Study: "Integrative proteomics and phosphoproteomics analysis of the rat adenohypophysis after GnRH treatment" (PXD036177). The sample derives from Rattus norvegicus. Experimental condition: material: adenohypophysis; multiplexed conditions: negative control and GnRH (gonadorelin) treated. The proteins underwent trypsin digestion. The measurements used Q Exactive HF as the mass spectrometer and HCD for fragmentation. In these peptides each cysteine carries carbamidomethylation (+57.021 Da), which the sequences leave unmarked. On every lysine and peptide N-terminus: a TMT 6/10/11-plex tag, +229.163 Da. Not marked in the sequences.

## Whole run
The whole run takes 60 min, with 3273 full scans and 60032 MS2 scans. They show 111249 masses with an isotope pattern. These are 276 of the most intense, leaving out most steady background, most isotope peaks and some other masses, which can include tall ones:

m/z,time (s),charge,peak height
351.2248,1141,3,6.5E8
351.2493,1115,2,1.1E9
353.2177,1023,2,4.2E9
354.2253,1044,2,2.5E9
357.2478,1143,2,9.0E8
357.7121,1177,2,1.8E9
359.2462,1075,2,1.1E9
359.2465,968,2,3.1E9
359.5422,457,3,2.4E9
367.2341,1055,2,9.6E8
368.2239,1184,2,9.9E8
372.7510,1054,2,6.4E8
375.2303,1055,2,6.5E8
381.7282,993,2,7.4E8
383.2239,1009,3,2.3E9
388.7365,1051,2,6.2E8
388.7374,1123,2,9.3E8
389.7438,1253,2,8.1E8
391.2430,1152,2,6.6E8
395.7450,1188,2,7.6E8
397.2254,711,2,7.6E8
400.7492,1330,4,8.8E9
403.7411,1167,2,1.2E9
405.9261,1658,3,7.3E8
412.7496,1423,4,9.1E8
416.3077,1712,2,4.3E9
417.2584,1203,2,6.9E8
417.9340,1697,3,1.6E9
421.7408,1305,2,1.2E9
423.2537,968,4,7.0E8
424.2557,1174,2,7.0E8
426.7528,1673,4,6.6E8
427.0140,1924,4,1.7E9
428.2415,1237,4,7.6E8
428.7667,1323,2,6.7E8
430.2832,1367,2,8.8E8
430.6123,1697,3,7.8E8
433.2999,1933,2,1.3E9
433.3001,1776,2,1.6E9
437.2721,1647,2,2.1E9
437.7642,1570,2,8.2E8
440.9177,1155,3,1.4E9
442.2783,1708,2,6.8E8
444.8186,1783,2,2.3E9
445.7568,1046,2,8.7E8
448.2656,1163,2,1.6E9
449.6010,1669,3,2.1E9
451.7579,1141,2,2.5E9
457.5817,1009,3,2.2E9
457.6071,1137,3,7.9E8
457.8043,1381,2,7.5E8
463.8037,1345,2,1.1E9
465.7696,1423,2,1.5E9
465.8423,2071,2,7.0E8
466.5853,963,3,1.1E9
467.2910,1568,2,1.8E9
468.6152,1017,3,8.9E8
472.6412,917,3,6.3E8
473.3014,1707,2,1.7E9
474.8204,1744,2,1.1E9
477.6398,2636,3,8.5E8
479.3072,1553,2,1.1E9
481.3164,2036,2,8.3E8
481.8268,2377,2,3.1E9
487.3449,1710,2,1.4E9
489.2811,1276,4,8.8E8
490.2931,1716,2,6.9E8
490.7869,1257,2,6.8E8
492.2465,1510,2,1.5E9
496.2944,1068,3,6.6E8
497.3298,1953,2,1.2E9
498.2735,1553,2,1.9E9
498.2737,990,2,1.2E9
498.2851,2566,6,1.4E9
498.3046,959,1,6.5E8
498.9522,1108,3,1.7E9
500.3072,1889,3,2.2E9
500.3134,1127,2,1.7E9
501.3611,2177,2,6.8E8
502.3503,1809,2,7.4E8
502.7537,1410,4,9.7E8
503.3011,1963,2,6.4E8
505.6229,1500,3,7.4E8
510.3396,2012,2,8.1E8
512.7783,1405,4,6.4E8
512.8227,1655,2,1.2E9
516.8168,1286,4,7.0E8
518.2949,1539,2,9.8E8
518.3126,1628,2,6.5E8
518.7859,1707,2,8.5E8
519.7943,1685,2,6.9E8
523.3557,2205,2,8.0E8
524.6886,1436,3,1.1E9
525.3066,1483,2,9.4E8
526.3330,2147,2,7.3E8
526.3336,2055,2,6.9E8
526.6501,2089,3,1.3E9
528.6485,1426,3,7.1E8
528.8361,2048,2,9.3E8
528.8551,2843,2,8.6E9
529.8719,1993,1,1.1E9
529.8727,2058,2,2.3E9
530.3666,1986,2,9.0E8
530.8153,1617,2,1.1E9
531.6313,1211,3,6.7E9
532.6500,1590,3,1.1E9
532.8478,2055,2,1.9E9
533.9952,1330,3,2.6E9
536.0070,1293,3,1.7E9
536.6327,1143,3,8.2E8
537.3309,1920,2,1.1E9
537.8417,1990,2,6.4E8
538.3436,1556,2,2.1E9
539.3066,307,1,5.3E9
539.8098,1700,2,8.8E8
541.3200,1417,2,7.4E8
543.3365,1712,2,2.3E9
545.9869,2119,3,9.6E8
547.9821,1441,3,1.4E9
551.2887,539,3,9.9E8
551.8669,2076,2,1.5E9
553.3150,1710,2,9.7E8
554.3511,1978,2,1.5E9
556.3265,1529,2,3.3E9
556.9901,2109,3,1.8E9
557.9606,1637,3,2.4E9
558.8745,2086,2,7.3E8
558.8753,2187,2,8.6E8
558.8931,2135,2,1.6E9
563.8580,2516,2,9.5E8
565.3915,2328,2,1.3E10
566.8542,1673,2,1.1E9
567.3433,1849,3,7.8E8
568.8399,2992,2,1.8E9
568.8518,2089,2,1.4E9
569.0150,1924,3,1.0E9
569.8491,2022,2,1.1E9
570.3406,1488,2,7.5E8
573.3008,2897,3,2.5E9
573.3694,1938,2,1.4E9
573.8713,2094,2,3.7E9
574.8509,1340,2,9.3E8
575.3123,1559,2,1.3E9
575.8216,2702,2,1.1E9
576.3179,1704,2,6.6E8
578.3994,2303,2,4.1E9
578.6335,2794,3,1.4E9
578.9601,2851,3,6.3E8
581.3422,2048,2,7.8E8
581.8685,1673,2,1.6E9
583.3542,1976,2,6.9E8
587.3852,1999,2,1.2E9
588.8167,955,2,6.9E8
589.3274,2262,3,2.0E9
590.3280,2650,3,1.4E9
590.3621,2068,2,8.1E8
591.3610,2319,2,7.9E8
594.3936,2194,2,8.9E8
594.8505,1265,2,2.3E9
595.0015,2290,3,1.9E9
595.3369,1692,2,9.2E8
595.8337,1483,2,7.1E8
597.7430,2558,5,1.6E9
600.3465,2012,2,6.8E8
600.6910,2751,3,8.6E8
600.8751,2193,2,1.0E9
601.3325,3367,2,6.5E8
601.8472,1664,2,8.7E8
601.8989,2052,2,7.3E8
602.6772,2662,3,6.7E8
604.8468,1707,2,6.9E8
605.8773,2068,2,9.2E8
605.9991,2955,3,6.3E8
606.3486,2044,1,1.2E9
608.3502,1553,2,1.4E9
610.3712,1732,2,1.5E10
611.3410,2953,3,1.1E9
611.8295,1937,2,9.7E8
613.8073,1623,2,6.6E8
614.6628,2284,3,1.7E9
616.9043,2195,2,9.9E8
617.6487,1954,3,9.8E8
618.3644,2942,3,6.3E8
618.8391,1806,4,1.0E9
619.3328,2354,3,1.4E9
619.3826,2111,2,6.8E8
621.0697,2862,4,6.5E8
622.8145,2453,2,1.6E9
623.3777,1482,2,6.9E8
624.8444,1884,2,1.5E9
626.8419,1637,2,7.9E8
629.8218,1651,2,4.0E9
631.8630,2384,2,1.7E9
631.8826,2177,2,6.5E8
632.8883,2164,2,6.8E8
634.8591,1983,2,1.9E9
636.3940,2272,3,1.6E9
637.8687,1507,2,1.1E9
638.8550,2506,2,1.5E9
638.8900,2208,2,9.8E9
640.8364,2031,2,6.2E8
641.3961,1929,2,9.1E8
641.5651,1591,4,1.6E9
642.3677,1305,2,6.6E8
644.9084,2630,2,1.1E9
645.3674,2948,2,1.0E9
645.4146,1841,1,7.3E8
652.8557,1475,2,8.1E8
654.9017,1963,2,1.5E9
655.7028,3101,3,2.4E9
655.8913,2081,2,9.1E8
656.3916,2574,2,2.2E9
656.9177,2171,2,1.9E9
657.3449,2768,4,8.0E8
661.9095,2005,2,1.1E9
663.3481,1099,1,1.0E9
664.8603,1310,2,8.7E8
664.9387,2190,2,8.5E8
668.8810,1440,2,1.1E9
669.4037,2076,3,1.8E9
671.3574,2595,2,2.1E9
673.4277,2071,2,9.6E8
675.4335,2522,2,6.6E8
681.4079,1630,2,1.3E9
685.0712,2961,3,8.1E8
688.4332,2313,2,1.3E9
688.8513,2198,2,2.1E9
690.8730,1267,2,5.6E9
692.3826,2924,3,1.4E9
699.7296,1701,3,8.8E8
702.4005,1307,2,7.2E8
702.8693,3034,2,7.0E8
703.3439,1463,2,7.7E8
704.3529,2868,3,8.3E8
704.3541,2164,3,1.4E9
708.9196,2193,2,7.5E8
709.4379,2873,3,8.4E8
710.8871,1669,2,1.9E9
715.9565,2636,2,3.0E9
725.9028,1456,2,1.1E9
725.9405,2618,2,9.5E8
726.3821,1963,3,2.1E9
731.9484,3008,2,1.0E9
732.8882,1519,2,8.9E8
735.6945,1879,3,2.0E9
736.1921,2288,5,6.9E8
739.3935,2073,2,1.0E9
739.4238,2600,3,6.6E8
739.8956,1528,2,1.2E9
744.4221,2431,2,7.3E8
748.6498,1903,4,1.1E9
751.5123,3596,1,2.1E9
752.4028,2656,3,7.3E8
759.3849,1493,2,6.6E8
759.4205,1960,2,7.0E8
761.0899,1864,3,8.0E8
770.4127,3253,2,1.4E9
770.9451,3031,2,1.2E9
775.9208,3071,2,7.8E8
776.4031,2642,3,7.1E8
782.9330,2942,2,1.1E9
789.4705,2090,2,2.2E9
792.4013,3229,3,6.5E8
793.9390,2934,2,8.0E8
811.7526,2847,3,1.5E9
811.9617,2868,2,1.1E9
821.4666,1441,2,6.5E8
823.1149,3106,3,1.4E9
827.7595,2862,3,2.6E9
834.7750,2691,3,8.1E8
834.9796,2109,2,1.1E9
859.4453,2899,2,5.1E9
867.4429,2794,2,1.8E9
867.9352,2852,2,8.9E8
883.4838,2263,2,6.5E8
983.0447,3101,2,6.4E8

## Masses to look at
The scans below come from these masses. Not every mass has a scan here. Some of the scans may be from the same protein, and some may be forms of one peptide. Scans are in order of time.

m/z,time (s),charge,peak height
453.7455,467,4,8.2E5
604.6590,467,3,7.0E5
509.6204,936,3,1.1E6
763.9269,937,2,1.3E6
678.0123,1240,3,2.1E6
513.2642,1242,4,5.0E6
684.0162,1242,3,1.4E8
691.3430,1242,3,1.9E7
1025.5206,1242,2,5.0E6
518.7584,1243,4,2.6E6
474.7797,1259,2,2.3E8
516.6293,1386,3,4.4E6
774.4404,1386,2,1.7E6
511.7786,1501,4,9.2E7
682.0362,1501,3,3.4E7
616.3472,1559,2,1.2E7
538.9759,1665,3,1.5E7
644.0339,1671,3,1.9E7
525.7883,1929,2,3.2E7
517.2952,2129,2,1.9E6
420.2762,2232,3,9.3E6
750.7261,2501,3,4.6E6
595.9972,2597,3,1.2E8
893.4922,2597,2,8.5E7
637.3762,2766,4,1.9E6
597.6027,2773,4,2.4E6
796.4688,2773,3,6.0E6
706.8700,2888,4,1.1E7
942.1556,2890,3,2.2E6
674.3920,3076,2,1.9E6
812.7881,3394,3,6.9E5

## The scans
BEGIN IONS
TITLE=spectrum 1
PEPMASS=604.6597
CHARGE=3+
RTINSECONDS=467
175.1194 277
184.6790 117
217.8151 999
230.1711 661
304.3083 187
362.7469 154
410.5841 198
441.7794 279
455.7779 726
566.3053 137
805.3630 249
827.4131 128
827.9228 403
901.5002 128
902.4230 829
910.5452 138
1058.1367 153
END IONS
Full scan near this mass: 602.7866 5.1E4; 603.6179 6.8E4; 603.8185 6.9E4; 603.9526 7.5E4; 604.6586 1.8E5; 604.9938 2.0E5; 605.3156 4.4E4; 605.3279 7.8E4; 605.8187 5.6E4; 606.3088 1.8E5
What it could be:
* HKGEPPASSCQR 90%
Protein: G patch domain containing 8 (Gpatch8, A0A8I6G8E6)
What each peak is: 175.1194 -> y1, 230.1711 -> cleaved tag, 362.7469 -> b2++, 455.7779 -> b4++, 805.3630 -> y7, 902.4230 -> y8, 910.5452 -> b4

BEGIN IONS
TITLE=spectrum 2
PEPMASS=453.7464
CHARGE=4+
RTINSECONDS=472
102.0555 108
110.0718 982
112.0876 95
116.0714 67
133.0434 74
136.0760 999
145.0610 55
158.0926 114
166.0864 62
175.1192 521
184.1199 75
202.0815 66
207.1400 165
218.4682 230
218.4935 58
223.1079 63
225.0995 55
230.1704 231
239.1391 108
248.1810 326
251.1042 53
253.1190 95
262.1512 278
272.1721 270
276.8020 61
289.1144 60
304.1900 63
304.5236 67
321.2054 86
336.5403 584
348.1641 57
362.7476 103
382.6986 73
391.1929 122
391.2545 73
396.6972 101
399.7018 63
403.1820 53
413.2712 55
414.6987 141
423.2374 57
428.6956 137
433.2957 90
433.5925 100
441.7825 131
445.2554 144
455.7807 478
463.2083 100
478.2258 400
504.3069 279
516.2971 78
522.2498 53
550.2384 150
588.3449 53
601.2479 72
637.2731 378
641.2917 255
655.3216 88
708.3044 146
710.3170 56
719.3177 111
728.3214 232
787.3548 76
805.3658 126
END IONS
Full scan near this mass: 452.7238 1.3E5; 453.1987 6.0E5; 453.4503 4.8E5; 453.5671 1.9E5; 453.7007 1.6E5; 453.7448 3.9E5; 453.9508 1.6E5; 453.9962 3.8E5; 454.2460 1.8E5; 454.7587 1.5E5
Same neutral mass as scan 1, in a different charge state and at about the same time. The peaks in common include scan 1's b2++, b4++, y1 and y7.
What it could be:
* HKGEPPASSCQR 99%
Protein: G patch domain containing 8 (Gpatch8, A0A8I6G8E6)
What each peak is: 102.0555 -> immonium E, 110.0718 -> immonium H, 112.0876 -> immonium R-NH3, 133.0434 -> immonium C(cam), 158.0926 -> y1-NH3, 175.1192 -> y1, 184.1199 -> b1++, 230.1704 -> cleaved tag, 304.1900 -> b4+++, 304.5236 -> b4+++ 13C, 336.5403 -> b5+++, 362.7476 -> b2++, 391.2545 -> b3++, 403.1820 -> y7++, 455.7807 -> b4++, 463.2083 -> y3, 504.3069 -> b5++, 550.2384 -> y4, 588.3449 -> b7++, 637.2731 -> y5, 708.3044 -> y6, 787.3548 -> y7-H2O, 805.3658 -> y7

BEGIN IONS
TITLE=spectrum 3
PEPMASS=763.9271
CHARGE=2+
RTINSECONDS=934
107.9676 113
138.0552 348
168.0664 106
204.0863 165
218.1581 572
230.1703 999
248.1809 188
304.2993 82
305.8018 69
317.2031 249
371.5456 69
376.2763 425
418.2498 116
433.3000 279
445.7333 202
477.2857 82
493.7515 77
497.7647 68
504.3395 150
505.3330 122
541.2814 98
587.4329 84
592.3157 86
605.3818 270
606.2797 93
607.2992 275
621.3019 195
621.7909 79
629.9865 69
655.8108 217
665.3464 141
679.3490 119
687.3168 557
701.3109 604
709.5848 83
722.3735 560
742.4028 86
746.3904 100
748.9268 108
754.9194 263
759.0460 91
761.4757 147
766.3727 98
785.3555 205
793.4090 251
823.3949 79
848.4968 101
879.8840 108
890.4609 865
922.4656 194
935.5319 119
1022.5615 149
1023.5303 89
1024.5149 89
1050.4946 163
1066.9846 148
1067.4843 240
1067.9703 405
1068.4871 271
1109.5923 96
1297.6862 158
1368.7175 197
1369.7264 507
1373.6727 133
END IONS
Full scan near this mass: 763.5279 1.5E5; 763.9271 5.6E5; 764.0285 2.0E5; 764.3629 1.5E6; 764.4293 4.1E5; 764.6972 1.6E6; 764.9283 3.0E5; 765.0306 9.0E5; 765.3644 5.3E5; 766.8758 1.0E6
What it could be:
* STSSSSGVTAGK 99%
Protein: MICOS complex subunit Mic60 (Immt, Q3KR86)
What each peak is: 230.1703 -> cleaved tag, 317.2031 -> b1, 376.2763 -> y1, 418.2498 -> b2, 433.3000 -> y2, 477.2857 -> a3, 504.3395 -> y3, 592.3157 -> b4, 605.3818 -> y4, 679.3490 -> b5, 754.9194 -> p-H2O++, 761.4757 -> y6, 766.3727 -> b6, 823.3949 -> b7, 848.4968 -> y7, 922.4656 -> b8, 935.5319 -> y8, 1022.5615 -> y9, 1023.5303 -> b9, 1109.5923 -> y10

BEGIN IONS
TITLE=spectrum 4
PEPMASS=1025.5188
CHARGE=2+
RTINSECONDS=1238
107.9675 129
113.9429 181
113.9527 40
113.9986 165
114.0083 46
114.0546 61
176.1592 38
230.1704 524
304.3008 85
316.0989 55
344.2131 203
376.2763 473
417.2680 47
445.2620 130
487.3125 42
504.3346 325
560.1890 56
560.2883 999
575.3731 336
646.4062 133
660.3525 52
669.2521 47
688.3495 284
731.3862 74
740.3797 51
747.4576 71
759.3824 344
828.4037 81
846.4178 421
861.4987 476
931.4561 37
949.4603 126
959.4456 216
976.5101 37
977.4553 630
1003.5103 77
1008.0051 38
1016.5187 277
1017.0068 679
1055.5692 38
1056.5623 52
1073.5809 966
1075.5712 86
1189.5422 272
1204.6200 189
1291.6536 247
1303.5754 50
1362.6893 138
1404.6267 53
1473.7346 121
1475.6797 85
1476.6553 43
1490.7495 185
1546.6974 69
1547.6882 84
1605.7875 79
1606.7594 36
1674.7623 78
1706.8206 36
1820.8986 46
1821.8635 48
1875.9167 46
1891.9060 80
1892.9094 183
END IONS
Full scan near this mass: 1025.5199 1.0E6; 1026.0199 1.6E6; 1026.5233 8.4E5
What it could be:
* NTDQASMPDNTAAQK 99%
Protein: Myosin-9 (Myh9, Q62812) (or a close relative)
What each peak is: 230.1704 -> cleaved tag, 344.2131 -> b1, 376.2763 -> y1, 417.2680 -> a2, 445.2620 -> b2, 487.3125 -> y2-NH3, 504.3346 -> y2, 560.2883 -> b3, 575.3731 -> y3, 646.4062 -> y4, 660.3525 -> a4, 688.3495 -> b4, 731.3862 -> a5, 747.4576 -> y5, 759.3824 -> b5, 828.4037 -> b6-H2O, 846.4178 -> b6, 861.4987 -> y6, 949.4603 -> a7, 959.4456 -> b7-H2O, 977.4553 -> b7, 1016.5187 -> p-H2O++, 1017.0068 -> p-NH3++, 1055.5692 -> y8-H2O, 1056.5623 -> y8-NH3, 1073.5809 -> y8, 1189.5422 -> b9, 1204.6200 -> y9, 1291.6536 -> y10, 1303.5754 -> b10, 1362.6893 -> y11, 1404.6267 -> b11, 1473.7346 -> y12-NH3, 1475.6797 -> b12, 1490.7495 -> y12, 1546.6974 -> b13, 1547.6882 -> b13 13C, 1605.7875 -> y13, 1674.7623 -> b14, 1706.8206 -> y14

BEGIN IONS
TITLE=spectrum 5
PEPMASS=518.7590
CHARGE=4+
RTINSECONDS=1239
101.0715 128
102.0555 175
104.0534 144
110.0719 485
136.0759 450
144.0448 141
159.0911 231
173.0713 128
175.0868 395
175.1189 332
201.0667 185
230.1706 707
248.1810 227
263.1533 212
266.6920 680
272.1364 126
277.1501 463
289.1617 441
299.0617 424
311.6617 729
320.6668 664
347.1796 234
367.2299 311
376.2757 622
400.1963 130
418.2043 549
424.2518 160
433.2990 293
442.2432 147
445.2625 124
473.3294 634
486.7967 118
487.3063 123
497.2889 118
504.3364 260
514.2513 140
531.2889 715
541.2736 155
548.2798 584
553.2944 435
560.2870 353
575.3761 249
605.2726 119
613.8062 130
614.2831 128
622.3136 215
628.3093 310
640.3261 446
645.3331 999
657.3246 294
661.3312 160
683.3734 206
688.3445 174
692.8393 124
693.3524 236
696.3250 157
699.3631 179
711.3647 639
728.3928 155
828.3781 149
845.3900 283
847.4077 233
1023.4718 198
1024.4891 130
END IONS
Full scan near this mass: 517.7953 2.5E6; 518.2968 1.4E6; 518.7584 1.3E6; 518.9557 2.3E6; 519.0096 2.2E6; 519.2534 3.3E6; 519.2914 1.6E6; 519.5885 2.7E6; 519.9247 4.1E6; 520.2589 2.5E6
Against scan 4, the neutral mass is about 21.98 Da heavier. Shared peaks include scan 4's b2, b3, b4, y1, y2 and y3.
What it could be:
* NTDQASMPDNTAAQK plus a sodium ion in place of a proton (+21.982 Da), site not determined 90%
Protein: Myosin-9 (Myh9, Q62812) (or a close relative)
What each peak is: 101.0715 -> immonium Q, 104.0534 -> immonium M, 230.1706 -> cleaved tag, 376.2757 -> y1, 445.2625 -> b2, 487.3063 -> y2-NH3, 504.3364 -> y2, 514.2513 -> p-H2O++++, 548.2798 -> y8++, 560.2870 -> b3, 575.3761 -> y3, 613.8062 -> y9++, 657.3246 -> y10++, 688.3445 -> b4, 692.8393 -> y11++

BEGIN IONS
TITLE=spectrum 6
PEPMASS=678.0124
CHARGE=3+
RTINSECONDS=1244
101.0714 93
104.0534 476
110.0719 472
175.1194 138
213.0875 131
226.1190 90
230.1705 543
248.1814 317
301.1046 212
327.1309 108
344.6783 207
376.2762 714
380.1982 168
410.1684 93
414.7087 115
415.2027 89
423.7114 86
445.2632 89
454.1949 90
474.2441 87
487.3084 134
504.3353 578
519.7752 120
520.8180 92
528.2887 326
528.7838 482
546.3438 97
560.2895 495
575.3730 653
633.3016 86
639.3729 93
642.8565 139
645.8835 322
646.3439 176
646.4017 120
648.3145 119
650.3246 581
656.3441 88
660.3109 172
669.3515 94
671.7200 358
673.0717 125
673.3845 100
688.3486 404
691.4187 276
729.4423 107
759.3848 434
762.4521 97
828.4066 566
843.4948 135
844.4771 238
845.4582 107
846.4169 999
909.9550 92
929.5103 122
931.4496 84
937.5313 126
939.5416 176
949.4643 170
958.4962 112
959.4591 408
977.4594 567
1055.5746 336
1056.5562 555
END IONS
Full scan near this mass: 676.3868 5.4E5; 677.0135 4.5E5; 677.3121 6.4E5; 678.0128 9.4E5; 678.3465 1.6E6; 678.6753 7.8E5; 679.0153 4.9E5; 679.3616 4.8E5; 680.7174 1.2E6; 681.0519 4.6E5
Against scan 4, this peptide measures about 18.01 Da lighter. Recurring here: scan 4's b3, b4, b5, b6, b7, y1, y2 and y3. Moved by the same mass: scan 4's y5 to 729.4423, y6 to 843.4948, y8 to 1055.5746.
What it could be:
* NTDQASMPDNT(-h2o)AAQK 85%
* NTDQASMPD(-h2o)NTAAQK 5%
Protein: Myosin-9 (Myh9, Q62812) (or a close relative)
What each peak is for the first candidate: 101.0714 -> immonium Q, 104.0534 -> immonium M, 213.0875 -> internal PD, 226.1190 -> internal T(-h2o)AA, 230.1705 -> cleaved tag, 327.1309 -> internal PDN, 376.2762 -> y1, 410.1684 -> internal PDNT(-h2o), 445.2632 -> b2, 487.3084 -> y2-NH3, 504.3353 -> y2, 519.7752 -> y8-NH3++, 528.2887 -> y8++, 560.2895 -> b3, 575.3730 -> y3, 688.3486 -> b4, 729.4423 -> y5, 759.3848 -> b5, 828.4066 -> b6-H2O, 843.4948 -> y6, 846.4169 -> b6, 949.4643 -> a7, 977.4594 -> b7, 1055.5746 -> y8

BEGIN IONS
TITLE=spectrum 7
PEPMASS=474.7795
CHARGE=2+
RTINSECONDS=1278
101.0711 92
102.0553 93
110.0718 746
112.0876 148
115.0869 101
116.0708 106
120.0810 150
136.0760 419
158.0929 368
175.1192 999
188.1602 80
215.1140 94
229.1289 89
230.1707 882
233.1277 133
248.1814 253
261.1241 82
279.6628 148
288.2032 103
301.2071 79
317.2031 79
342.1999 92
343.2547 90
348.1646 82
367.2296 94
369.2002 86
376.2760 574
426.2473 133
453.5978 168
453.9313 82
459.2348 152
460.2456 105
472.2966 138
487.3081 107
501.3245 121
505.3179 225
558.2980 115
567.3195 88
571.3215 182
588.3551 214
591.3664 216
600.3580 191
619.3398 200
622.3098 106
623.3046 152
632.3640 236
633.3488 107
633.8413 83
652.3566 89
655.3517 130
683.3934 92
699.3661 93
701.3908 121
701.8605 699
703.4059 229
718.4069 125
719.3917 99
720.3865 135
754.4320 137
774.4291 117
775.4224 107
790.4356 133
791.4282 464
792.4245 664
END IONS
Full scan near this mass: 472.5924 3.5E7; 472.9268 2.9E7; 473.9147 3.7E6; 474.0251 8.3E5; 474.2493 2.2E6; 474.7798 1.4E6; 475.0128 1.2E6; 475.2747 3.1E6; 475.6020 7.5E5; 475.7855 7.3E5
What it could be:
* SIAMAAR 90%
Protein: Myosin-9 (Myh9, Q62812)
What each peak is: 112.0876 -> immonium R-NH3, 158.0929 -> y1-NH3, 175.1192 -> y1, 229.1289 -> y2-NH3, 230.1707 -> cleaved tag, 317.2031 -> b1, 501.3245 -> b3, 632.3640 -> b4, 703.4059 -> b5

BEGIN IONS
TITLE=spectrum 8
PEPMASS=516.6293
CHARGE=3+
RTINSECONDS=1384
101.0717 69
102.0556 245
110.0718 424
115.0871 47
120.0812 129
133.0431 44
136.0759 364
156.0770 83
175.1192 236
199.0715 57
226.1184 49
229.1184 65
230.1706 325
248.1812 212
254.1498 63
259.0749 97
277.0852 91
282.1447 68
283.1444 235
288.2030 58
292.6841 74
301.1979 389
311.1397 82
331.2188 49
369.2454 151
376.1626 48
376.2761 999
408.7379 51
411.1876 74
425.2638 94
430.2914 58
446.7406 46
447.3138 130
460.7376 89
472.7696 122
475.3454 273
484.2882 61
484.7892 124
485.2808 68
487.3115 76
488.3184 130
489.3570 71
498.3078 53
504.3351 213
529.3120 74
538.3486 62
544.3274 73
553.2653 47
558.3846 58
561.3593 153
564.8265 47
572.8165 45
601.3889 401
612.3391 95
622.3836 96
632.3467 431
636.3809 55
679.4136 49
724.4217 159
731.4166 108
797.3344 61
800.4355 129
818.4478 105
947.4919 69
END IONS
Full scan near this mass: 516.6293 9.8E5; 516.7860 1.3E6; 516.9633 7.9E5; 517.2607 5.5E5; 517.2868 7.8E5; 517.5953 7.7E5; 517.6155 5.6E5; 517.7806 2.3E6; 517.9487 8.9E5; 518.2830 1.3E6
What it could be:
* TVSDVSEPQK 99%
Protein: G patch domain containing 8 (Gpatch8, A0A8I6G8E6)
What each peak is: 101.0717 -> immonium Q, 102.0556 -> immonium E, 230.1706 -> cleaved tag, 292.6841 -> y3-NH3++, 301.1979 -> y3++, 331.2188 -> b1, 376.2761 -> y1, 430.2914 -> b2, 487.3115 -> y2-NH3, 504.3351 -> y2, 601.3889 -> y3, 632.3467 -> b4, 731.4166 -> b5, 800.4355 -> b6-H2O, 818.4478 -> b6, 947.4919 -> b7

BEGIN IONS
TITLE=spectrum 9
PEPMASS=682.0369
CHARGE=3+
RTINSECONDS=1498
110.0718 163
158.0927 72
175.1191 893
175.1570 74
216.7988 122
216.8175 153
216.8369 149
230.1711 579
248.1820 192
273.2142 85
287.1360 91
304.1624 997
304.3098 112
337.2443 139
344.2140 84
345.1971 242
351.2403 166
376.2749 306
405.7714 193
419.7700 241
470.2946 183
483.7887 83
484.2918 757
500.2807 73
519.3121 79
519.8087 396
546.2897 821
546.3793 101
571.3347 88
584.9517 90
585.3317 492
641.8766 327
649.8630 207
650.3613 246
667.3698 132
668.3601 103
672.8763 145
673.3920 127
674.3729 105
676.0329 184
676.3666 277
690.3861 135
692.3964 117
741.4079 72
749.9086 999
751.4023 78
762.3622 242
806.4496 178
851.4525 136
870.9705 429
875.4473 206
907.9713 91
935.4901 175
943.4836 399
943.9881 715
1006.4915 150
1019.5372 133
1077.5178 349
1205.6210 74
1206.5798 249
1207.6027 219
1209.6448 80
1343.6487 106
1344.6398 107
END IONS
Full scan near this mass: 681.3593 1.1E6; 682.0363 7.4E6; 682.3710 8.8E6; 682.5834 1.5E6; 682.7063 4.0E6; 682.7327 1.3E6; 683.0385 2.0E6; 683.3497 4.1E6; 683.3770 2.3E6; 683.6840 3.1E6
What it could be:
* NKHEAMITDLEER 99%
Protein: Myosin-9 (Myh9, Q62812)
What each peak is: 110.0718 -> immonium H, 158.0927 -> y1-NH3, 175.1191 -> y1, 230.1711 -> cleaved tag, 287.1360 -> y2-NH3, 304.1624 -> y2, 344.2140 -> b1, 351.2403 -> b2++, 419.7700 -> b3++, 484.2918 -> b4++, 519.8087 -> b5++, 546.2897 -> y4, 585.3317 -> b6++, 641.8766 -> b7++, 676.0329 -> p-H2O+++, 676.3666 -> p-NH3+++, 692.3964 -> b8++, 741.4079 -> b9-NH3++, 749.9086 -> b9++, 762.3622 -> y6, 806.4496 -> b10++, 870.9705 -> b11++, 875.4473 -> y7, 935.4901 -> b12++, 1006.4915 -> y8, 1077.5178 -> y9, 1206.5798 -> y10

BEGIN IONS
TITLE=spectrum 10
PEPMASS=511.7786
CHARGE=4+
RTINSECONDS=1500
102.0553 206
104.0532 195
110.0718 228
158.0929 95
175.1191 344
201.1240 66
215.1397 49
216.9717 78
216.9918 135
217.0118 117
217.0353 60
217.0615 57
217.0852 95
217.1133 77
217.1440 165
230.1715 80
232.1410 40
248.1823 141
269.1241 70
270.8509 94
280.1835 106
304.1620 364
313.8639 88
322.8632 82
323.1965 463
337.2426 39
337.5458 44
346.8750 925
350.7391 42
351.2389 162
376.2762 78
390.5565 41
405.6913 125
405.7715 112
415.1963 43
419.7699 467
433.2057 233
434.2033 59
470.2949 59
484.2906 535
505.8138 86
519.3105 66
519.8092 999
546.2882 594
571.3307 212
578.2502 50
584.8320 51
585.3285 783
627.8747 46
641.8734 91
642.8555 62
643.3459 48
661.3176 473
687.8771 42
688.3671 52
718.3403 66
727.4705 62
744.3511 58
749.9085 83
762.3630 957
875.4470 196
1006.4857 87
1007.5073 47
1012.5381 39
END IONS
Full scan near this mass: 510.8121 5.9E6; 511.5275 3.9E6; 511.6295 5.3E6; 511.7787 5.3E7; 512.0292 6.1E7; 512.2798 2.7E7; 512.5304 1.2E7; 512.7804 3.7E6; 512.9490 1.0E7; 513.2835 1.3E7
Same neutral mass as scan 9, in a different charge state and at about the same time. The peaks in common include that scan's b7++, b9++, y1, y2, y4, y6, y7 and y8.
What it could be:
* NKHEAMITDLEER 99%
Protein: Myosin-9 (Myh9, Q62812)
What each peak is: 102.0553 -> immonium E, 104.0532 -> immonium M, 110.0718 -> immonium H, 158.0929 -> y1-NH3, 175.1191 -> y1, 215.1397 -> internal IT, 230.1715 -> cleaved tag, 280.1835 -> b3+++, 304.1620 -> y2, 323.1965 -> b4+++, 346.8750 -> b5+++, 351.2389 -> b2++, 390.5565 -> b6+++, 415.1963 -> y3-H2O, 419.7699 -> b3++, 433.2057 -> y3, 484.2906 -> b4++, 519.8092 -> b5++, 546.2882 -> y4, 585.3285 -> b6++, 641.8734 -> b7++, 661.3176 -> y5, 744.3511 -> y6-H2O, 749.9085 -> b9++, 762.3630 -> y6, 875.4470 -> y7, 1006.4857 -> y8

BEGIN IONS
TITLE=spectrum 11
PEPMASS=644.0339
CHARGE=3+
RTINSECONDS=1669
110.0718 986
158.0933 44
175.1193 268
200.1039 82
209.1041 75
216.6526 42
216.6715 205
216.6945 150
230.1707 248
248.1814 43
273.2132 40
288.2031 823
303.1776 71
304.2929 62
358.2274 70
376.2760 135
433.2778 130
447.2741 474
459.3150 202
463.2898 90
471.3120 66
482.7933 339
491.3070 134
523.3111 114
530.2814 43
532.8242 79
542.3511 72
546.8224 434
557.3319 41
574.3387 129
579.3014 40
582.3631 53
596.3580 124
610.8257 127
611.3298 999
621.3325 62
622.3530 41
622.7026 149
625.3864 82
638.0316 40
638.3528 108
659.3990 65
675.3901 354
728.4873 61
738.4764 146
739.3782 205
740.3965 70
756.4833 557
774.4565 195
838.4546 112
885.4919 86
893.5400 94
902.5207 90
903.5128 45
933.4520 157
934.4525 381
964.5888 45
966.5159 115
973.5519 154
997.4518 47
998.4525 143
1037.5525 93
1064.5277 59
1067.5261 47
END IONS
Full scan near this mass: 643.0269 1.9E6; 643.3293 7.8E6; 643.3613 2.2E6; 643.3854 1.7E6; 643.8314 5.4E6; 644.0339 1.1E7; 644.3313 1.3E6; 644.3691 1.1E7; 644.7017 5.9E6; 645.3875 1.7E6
What it could be:
* QIATLHAQVTDM(ox)K 99%
Protein: Myosin-9 (Myh9, Q62812)
What each peak is: 110.0718 -> immonium H, 200.1039 -> internal AQ, 209.1041 -> internal HA, 230.1707 -> cleaved tag, 358.2274 -> b1, 376.2760 -> y1, 447.2741 -> b6++, 459.3150 -> y2-CH4SO, 471.3120 -> b2, 482.7933 -> b7++, 523.3111 -> y2, 542.3511 -> b3, 546.8224 -> b8++, 574.3387 -> y3-CH4SO, 579.3014 -> y8-NH3++, 596.3580 -> b9++, 622.7026 -> p-CH4SO+++, 625.3864 -> b4-H2O, 638.0316 -> p-H2O+++, 638.3528 -> p-NH3+++, 675.3901 -> y4-CH4SO, 728.4873 -> a5, 738.4764 -> b5-H2O, 756.4833 -> b5, 774.4565 -> y5-CH4SO, 838.4546 -> y5, 893.5400 -> b6, 902.5207 -> y6-CH4SO, 966.5159 -> y6, 973.5519 -> y7-CH4SO, 1037.5525 -> y7

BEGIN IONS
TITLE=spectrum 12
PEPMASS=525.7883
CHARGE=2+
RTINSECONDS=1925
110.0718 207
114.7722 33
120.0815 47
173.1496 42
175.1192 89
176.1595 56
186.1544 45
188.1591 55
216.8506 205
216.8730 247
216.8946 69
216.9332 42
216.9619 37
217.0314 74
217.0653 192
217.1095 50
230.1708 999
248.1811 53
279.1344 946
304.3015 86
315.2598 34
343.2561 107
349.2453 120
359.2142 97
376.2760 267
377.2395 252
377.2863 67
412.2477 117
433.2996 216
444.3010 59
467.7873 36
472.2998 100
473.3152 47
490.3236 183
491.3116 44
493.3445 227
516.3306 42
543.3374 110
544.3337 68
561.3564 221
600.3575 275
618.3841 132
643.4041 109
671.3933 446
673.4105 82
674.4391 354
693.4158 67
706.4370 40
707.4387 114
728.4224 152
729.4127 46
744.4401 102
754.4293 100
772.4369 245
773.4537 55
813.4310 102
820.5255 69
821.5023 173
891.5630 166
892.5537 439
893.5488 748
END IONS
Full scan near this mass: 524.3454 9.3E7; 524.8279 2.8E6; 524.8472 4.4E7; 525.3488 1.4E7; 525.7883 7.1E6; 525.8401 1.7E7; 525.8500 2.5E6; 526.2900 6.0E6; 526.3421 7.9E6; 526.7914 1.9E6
What it could be:
* EIAGATPY 98%
Protein: MICOS complex subunit Mic60 (Immt, Q3KR86)
What each peak is: 230.1708 -> cleaved tag, 279.1344 -> y2, 359.2142 -> b1, 444.3010 -> a2, 472.2998 -> b2, 543.3374 -> b3, 600.3575 -> b4, 643.4041 -> a5, 671.3933 -> b5, 754.4293 -> b6-H2O, 772.4369 -> b6

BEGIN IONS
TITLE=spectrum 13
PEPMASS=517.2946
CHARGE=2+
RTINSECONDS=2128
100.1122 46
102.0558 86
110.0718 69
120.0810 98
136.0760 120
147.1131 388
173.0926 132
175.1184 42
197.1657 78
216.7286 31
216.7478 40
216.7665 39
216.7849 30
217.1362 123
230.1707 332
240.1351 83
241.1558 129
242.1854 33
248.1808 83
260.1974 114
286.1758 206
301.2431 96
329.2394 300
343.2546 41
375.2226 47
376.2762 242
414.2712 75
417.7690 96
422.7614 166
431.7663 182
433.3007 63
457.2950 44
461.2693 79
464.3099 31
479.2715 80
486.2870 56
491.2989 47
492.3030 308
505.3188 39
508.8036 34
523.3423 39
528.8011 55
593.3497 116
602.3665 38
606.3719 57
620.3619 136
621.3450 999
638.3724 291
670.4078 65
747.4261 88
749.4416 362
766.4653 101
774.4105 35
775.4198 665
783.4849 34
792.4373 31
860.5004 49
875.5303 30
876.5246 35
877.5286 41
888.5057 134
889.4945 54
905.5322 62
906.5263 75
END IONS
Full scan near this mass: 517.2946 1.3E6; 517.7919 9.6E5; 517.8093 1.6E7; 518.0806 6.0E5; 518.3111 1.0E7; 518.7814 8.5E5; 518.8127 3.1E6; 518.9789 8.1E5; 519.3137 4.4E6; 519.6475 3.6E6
What it could be: none found

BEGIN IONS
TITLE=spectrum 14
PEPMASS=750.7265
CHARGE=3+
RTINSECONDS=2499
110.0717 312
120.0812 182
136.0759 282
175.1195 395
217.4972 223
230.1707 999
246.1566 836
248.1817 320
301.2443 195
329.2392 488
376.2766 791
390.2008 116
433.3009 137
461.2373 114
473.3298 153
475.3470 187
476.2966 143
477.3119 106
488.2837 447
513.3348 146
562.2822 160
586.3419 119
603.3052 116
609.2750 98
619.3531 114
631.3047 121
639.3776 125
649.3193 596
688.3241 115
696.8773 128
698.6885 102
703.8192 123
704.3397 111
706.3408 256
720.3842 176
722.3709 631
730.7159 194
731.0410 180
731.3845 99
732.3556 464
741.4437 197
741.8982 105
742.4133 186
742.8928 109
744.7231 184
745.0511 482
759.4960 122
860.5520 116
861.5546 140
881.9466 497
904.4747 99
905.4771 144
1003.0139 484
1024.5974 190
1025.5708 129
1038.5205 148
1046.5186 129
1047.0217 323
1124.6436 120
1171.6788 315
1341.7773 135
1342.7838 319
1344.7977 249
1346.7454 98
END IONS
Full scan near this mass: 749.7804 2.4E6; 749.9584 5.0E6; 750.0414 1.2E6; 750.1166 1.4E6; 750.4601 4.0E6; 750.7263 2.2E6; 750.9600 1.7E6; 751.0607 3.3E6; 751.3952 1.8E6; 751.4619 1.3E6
What it could be:
* KQELEEICHDLEAR with a sodium ion in place of a proton (+21.982 Da); the site is not settled 35%
* something else 65%
Protein: Myosin-9 (Myh9, Q62812), if the peptide is right
What each peak is: 110.0717 -> immonium H, 175.1195 -> y1, 230.1707 -> cleaved tag, 246.1566 -> y2, 488.2837 -> y4, 603.3052 -> y5, 619.3531 -> b6++, 703.8192 -> y11++, 722.3709 -> y6-H2O, 744.7231 -> p-H2O+++, 745.0511 -> p-NH3+++, 881.9466 -> b10++, 1003.0139 -> b12++, 1038.5205 -> b13++

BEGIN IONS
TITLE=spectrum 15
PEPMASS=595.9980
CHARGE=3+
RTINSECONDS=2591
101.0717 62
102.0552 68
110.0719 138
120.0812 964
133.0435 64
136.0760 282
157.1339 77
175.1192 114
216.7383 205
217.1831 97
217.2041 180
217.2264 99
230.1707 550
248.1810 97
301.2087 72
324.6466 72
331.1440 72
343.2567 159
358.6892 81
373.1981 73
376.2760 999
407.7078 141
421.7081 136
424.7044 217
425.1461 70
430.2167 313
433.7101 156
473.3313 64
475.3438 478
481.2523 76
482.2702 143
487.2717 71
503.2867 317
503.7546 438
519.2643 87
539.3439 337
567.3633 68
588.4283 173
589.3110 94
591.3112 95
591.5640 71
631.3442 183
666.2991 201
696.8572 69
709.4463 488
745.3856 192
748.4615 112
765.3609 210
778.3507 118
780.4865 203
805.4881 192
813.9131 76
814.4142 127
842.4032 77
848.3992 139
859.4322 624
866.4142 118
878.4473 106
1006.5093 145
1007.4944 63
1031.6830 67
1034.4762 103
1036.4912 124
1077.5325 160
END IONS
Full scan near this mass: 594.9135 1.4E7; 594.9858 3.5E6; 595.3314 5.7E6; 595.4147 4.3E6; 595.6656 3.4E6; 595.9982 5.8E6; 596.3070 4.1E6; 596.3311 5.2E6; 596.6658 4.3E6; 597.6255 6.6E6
What it could be:
* LCQNNFALGYK 99%
Protein: Non-selective voltage-gated ion channel VDAC3 (Vdac3, Q9R1Z0)
What each peak is: 101.0717 -> immonium Q, 120.0812 -> immonium F, 133.0435 -> immonium C(cam), 136.0760 -> immonium Y, 230.1707 -> cleaved tag, 343.2567 -> b1, 376.2760 -> y1, 503.2867 -> b2, 539.3439 -> y2, 631.3442 -> b3, 709.4463 -> y4, 745.3856 -> b4, 780.4865 -> y5, 842.4032 -> b5-NH3, 859.4322 -> b5, 1006.5093 -> b6, 1077.5325 -> b7

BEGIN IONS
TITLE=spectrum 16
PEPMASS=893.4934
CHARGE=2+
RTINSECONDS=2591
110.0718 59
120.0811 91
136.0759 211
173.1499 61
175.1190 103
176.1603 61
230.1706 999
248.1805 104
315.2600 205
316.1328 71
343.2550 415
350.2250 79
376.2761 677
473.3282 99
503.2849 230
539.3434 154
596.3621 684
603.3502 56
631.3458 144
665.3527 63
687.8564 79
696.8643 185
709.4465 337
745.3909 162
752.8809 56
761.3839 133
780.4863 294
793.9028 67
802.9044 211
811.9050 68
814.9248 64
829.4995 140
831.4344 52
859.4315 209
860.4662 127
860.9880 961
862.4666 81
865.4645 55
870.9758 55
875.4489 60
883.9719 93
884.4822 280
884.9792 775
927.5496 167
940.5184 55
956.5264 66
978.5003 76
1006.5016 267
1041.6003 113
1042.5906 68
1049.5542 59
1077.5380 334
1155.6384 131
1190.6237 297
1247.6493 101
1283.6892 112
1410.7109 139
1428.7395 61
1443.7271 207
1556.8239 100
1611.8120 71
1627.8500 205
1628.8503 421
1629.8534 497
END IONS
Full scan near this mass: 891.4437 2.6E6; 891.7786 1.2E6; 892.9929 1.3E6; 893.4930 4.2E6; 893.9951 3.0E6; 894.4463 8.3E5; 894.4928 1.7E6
Same neutral mass as scan 15, at another charge and at about the same time. Shared peaks include that scan's b4, b5, b6, b7, y1, y2, y4 and y5.
What it could be:
* LCQNNFALGYK 99%
Protein: Non-selective voltage-gated ion channel VDAC3 (Vdac3, Q9R1Z0)
What each peak is: 120.0811 -> immonium F, 136.0759 -> immonium Y, 230.1706 -> cleaved tag, 315.2600 -> a1, 343.2550 -> b1, 376.2761 -> y1, 503.2849 -> b2, 539.3434 -> y2, 596.3621 -> y3, 603.3502 -> a3, 631.3458 -> b3, 709.4465 -> y4, 745.3909 -> b4, 780.4863 -> y5, 831.4344 -> a5, 859.4315 -> b5, 884.4822 -> p-H2O++, 884.9792 -> p-NH3++, 927.5496 -> y6, 978.5003 -> a6, 1006.5016 -> b6, 1041.6003 -> y7, 1077.5380 -> b7, 1155.6384 -> y8, 1190.6237 -> b8, 1247.6493 -> b9, 1283.6892 -> y9, 1410.7109 -> b10, 1443.7271 -> y10

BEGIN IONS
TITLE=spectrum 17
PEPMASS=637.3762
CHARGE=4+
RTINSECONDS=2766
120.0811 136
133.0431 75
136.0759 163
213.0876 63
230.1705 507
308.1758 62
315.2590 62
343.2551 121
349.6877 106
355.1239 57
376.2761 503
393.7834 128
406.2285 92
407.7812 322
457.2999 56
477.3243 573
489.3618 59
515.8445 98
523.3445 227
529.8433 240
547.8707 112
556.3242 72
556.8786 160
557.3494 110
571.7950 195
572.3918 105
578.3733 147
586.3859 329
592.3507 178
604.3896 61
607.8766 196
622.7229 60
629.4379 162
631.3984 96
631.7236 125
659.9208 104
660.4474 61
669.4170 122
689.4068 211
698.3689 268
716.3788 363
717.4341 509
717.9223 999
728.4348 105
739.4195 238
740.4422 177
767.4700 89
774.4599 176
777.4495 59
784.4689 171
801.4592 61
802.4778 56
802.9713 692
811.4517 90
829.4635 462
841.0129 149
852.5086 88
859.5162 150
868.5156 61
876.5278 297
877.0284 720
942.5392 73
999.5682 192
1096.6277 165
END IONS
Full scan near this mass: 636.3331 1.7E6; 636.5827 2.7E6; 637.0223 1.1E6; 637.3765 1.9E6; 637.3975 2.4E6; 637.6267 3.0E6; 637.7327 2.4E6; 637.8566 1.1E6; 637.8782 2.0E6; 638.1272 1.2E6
What it could be:
* VNN(deam)ASLIGLGYTQSLRPGVK 45%
* VN(deam)NASLIGLGYTQSLRPGVK 40%
Protein: Non-selective voltage-gated ion channel VDAC3 (Vdac3, Q9R1Z0)
What each peak is for the first candidate: 136.0759 -> immonium Y, 230.1705 -> cleaved tag, 376.2761 -> y1, 557.3494 -> y8++, 607.8766 -> y9++, 689.4068 -> y10++, 698.3689 -> b5-H2O, 716.3788 -> b5, 717.9223 -> y11++, 774.4599 -> y12++, 802.9713 -> y13++, 811.4517 -> b6-H2O, 829.4635 -> b6, 859.5162 -> y14++, 942.5392 -> b7, 999.5682 -> b8

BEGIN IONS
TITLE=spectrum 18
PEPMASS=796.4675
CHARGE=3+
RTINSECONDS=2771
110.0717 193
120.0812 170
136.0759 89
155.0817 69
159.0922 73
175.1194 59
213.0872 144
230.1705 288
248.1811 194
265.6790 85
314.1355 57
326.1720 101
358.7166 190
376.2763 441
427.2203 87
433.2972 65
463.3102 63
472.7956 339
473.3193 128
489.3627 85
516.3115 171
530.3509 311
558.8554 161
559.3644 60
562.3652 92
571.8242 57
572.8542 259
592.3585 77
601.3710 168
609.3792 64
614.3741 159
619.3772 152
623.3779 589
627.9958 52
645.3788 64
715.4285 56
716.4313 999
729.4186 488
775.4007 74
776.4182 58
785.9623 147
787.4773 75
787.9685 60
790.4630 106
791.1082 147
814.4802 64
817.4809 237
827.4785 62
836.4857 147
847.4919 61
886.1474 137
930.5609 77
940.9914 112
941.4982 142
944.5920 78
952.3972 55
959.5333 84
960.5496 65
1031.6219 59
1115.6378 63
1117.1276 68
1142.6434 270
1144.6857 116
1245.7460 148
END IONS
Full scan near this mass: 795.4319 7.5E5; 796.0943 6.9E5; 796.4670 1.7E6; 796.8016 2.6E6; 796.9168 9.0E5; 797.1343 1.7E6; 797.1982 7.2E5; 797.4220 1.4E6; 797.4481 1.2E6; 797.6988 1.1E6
What it could be:
* KELDSITPDITPGWK 99%
Protein: MICOS complex subunit Mic60 (Immt, Q3KR86)
What each peak is: 155.0817 -> internal PG, 159.0922 -> immonium W, 213.0872 -> internal PD, 230.1705 -> cleaved tag, 314.1355 -> internal TPD, 326.1720 -> internal PDI, 358.7166 -> y4++, 376.2763 -> y1, 427.2203 -> internal ITPD, 472.7956 -> b4++, 516.3115 -> b5++, 571.8242 -> y8++, 572.8542 -> b6++, 601.3710 -> y3-H2O, 614.3741 -> b7-H2O++, 619.3772 -> y3, 623.3779 -> b7++, 716.4313 -> y4, 729.4186 -> b9++, 785.9623 -> b10++, 790.4630 -> p-H2O+++, 817.4809 -> y5, 827.4785 -> b11-H2O++, 836.4857 -> b11++, 930.5609 -> y6, 944.5920 -> b4, 1031.6219 -> b5, 1142.6434 -> y8, 1245.7460 -> b7

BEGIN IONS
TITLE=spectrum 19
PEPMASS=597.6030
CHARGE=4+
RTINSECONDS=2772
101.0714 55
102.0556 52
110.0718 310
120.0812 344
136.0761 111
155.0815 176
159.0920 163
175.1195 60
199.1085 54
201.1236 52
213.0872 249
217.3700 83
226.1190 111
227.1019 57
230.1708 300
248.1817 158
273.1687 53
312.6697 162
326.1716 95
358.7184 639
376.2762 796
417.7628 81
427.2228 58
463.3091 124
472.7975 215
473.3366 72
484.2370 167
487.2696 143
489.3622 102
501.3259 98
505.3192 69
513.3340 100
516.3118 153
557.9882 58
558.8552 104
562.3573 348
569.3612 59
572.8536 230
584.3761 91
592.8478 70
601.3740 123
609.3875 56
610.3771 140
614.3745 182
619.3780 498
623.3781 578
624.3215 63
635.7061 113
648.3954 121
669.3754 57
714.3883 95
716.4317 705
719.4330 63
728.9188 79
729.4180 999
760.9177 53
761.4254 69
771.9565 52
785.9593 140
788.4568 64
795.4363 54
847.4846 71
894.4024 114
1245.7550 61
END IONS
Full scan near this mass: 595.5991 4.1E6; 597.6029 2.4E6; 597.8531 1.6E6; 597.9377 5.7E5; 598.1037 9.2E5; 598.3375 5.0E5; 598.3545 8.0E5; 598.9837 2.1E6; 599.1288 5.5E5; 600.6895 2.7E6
The same neutral mass as scan 18, at another charge and at about the same time. Shared peaks include that scan's b7, b7++, b9++, b10++, y1, y3, y4 and y4++.
What it could be:
* KELDSITPDITPGWK 99%
Protein: MICOS complex subunit Mic60 (Immt, Q3KR86)
What each peak is: 102.0556 -> immonium E, 155.0815 -> internal PG, 159.0920 -> immonium W, 199.1085 -> internal TP, 201.1236 -> internal SI, 213.0872 -> internal PD, 230.1708 -> cleaved tag, 273.1687 -> y2-NH3++, 326.1716 -> internal PDI, 358.7184 -> y4++, 376.2762 -> y1, 427.2228 -> internal ITPD, 472.7975 -> b4++, 516.3118 -> b5++, 562.3573 -> y2, 572.8536 -> b6++, 614.3745 -> b7-H2O++, 619.3780 -> y3, 623.3781 -> b7++, 716.4317 -> y4, 729.4180 -> b9++, 785.9593 -> b10++, 1245.7550 -> b7

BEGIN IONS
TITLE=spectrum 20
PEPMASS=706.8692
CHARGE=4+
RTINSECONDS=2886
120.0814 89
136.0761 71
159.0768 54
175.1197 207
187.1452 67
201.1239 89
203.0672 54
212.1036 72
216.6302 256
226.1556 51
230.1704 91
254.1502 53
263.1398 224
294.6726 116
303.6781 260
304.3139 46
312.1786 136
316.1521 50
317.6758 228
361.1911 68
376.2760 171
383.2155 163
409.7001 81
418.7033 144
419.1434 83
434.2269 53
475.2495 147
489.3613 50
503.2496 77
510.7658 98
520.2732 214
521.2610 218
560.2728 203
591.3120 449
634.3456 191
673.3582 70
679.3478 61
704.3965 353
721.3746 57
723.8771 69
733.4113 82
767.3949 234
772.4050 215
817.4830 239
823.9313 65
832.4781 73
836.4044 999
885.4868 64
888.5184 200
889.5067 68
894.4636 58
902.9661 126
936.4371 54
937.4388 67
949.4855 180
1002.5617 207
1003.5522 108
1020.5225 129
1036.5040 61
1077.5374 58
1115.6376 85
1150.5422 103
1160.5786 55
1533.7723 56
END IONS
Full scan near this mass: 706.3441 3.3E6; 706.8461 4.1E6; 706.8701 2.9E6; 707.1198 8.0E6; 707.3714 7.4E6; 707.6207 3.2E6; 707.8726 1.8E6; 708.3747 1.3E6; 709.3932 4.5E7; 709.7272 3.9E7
What it could be:
* GM(ox)SISDLAGTLSTDDLNALIAHAHR 99%
Protein: MICOS complex subunit Mic60 (Immt, Q3KR86)
What each peak is: 159.0768 -> internal GT, 175.1197 -> y1, 201.1239 -> internal SI, 203.0672 -> internal SD, 230.1704 -> cleaved tag, 312.1786 -> y2, 316.1521 -> internal ISD, 383.2155 -> y3, 419.1434 -> internal STDD, 434.2269 -> b2, 503.2496 -> b3-H2O, 520.2732 -> y4, 521.2610 -> b3, 591.3120 -> y5, 634.3456 -> b4, 673.3582 -> y12++, 704.3965 -> y6, 721.3746 -> b5, 723.8771 -> y13++, 767.3949 -> y14++, 772.4050 -> b6-CH4SO, 817.4830 -> y7, 823.9313 -> y15++, 836.4044 -> b6, 885.4868 -> b7-CH4SO, 888.5184 -> y8, 894.4636 -> y17-NH3++, 902.9661 -> y17++, 949.4855 -> b7, 1002.5617 -> y9, 1020.5225 -> b8, 1077.5374 -> b9, 1115.6376 -> y10, 1160.5786 -> b10-H2O, 1533.7723 -> y14

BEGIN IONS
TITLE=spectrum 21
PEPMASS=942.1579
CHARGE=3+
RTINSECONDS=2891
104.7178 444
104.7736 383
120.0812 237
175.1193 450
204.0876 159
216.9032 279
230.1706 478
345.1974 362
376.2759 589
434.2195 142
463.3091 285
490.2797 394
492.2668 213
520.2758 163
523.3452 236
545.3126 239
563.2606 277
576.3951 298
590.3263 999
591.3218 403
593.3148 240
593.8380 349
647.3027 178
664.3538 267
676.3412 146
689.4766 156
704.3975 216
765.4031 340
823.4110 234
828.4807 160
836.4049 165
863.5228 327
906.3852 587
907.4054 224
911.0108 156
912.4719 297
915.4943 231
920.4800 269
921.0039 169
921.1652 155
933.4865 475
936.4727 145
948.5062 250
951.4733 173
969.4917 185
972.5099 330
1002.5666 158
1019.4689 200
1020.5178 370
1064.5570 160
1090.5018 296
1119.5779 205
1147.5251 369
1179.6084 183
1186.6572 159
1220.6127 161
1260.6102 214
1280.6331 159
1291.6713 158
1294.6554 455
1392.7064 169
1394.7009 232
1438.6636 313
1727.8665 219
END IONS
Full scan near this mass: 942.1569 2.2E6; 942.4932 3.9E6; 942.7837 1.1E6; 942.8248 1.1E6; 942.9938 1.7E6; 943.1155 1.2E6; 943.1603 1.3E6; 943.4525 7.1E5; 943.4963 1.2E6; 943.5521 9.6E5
The same neutral mass as scan 20, at another charge and at about the same time. Shared peaks include that scan's b2, b6, b8, y1, y4, y5, y6 and y9.
What it could be:
* GM(ox)SISDLAGTLSTDDLNALIAHAHR 90%
Protein: MICOS complex subunit Mic60 (Immt, Q3KR86)
What each peak is: 175.1193 -> y1, 230.1706 -> cleaved tag, 434.2195 -> b2, 520.2758 -> y4, 591.3218 -> y5, 664.3538 -> y12-H2O++, 704.3975 -> y6, 836.4049 -> b6, 936.4727 -> p-NH3+++, 1002.5666 -> y9, 1020.5178 -> b8, 1260.6102 -> y24-H2O++, 1291.6713 -> b11

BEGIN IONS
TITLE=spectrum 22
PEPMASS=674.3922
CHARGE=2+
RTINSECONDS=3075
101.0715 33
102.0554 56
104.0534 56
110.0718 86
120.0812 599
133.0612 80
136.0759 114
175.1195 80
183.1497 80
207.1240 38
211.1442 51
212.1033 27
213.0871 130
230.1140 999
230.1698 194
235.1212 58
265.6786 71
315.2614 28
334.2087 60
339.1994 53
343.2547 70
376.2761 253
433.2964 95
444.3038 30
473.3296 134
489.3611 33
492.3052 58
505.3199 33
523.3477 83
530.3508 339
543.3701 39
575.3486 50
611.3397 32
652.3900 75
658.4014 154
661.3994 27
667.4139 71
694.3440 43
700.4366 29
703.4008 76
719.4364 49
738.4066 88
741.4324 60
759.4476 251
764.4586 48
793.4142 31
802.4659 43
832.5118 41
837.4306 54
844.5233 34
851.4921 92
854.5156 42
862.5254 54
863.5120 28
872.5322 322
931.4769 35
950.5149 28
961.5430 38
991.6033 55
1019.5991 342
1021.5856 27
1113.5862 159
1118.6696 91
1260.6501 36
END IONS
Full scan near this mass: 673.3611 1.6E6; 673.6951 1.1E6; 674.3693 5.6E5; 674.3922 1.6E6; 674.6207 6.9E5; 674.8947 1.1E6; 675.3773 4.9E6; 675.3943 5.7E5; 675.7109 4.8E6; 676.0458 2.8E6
What it could be:
* LTVDTIFVPN 99%
Protein: Non-selective voltage-gated ion channel VDAC3 (Vdac3, Q9R1Z0)
What each peak is: 120.0812 -> immonium F, 133.0612 -> y1, 212.1033 -> y2-H2O, 213.0871 -> y2-NH3, 230.1140 -> y2, 230.1698 -> cleaved tag, 315.2614 -> a1, 343.2547 -> b1, 444.3038 -> b2, 543.3701 -> b3, 658.4014 -> b4, 741.4324 -> b5-H2O, 759.4476 -> b5, 854.5156 -> b6-H2O, 872.5322 -> b6, 991.6033 -> a7, 1019.5991 -> b7, 1118.6696 -> b8

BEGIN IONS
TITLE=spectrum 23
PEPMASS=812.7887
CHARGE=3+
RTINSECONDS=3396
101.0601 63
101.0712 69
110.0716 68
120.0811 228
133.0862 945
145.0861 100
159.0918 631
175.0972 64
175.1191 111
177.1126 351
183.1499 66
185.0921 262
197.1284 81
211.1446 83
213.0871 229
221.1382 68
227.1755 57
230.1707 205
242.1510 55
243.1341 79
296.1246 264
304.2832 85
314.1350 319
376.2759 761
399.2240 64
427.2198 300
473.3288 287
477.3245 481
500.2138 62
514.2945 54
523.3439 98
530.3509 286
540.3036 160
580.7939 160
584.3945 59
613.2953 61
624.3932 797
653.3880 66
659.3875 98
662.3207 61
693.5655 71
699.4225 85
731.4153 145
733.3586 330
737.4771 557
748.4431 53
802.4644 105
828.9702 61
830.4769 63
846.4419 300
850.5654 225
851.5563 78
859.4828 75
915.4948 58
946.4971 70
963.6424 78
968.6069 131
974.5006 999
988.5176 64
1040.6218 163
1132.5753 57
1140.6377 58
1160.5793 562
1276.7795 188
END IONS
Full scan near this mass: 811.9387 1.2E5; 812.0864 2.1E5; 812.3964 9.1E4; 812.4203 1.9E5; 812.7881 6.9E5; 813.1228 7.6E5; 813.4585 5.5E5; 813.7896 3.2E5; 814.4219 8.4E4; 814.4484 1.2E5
What it could be:
* DESTALQWPSELLIFTK 99%
Protein: G patch domain containing 8 (Gpatch8, A0A8I6G8E6)
What each peak is: 101.0712 -> immonium Q, 120.0811 -> immonium F, 159.0918 -> immonium W, 185.0921 -> internal PS, 227.1755 -> internal LL, 230.1707 -> cleaved tag, 242.1510 -> internal LQ, 243.1341 -> internal EL, 296.1246 -> internal PSE-H2O, 314.1350 -> internal PSE, 376.2759 -> y1, 427.2198 -> internal PSEL, 477.3245 -> y2, 500.2138 -> internal WPSE, 540.3036 -> internal PSELL, 624.3932 -> y3, 653.3880 -> internal PSELLI, 662.3207 -> b4, 733.3586 -> b5, 737.4771 -> y4, 846.4419 -> b6, 850.5654 -> y5, 963.6424 -> y6, 974.5006 -> b7, 1160.5793 -> b8, 1276.7795 -> y9

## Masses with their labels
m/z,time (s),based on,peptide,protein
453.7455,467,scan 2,HKGEPPASSCQR,Gpatch8
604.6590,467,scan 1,HKGEPPASSCQR,Gpatch8
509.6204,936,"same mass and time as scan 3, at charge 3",STSSSSGVTAGK,Immt
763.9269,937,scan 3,STSSSSGVTAGK,Immt
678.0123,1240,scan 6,NTDQASMPDNT(-h2o)AAQK (site uncertain),Myh9 (or a close relative)
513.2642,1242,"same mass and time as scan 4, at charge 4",NTDQASMPDNTAAQK,Myh9 (or a close relative)
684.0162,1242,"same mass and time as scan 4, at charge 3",NTDQASMPDNTAAQK,Myh9 (or a close relative)
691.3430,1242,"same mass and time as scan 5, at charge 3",NTDQASMPDNTAAQK with a sodium ion in place of a proton (+21.982 Da); the site is not settled,Myh9 (or a close relative)
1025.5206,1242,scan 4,NTDQASMPDNTAAQK,Myh9 (or a close relative)
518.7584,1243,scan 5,"NTDQASMPDNTAAQK plus a sodium ion in place of a proton (+21.982 Da), site not determined",Myh9 (or a close relative)
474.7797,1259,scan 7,SIAMAAR,Myh9
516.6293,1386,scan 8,TVSDVSEPQK,Gpatch8
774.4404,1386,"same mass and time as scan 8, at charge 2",TVSDVSEPQK,Gpatch8
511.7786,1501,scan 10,NKHEAMITDLEER,Myh9
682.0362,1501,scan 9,NKHEAMITDLEER,Myh9
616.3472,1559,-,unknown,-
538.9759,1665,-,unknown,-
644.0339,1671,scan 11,QIATLHAQVTDM(ox)K,Myh9
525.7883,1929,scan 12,EIAGATPY,Immt
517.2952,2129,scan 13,unknown,-
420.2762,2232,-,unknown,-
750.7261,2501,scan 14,"KQELEEICHDLEAR plus a sodium ion in place of a proton (+21.982 Da), site not determined (only a guess)","Myh9, if the peptide is right"
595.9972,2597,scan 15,LCQNNFALGYK,Vdac3
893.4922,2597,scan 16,LCQNNFALGYK,Vdac3
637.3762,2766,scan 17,VNN(deam)ASLIGLGYTQSLRPGVK (site uncertain),Vdac3
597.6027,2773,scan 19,KELDSITPDITPGWK,Immt
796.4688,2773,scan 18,KELDSITPDITPGWK,Immt
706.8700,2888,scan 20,GM(ox)SISDLAGTLSTDDLNALIAHAHR,Immt
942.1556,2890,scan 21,GM(ox)SISDLAGTLSTDDLNALIAHAHR,Immt
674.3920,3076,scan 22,LTVDTIFVPN,Vdac3
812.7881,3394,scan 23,DESTALQWPSELLIFTK,Gpatch8

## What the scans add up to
- Scans 1, 2, 8 and 23: 3 peptides of G patch domain containing 8 (Gpatch8, A0A8I6G8E6). These scans cover residues 458-467, 542-558 and 781-792 of its 1514 residues.
- Scans 3, 12, 18, 19, 20 and 21: 4 peptides of MICOS complex subunit Mic60 (Immt, Q3KR86). These scans cover residues 34-45, 268-275 and 323-362 of its 609 residues.
- Scans 4, 5, 6, 7, 9, 10 and 11: 4 peptides of Myosin-9 (Myh9, Q62812). These scans cover residues 359-373, 1023-1035, 1359-1371 and 1607-1613 of its 1961 residues. 1 of the peptides could also come from a close relative. Scan 14 may belong here too.
- Scans 15, 16, 17 and 22: 3 peptides of Non-selective voltage-gated ion channel VDAC3 (Vdac3, Q9R1Z0). These scans cover residues 97-106, 164-174 and 237-256 of its 283 residues.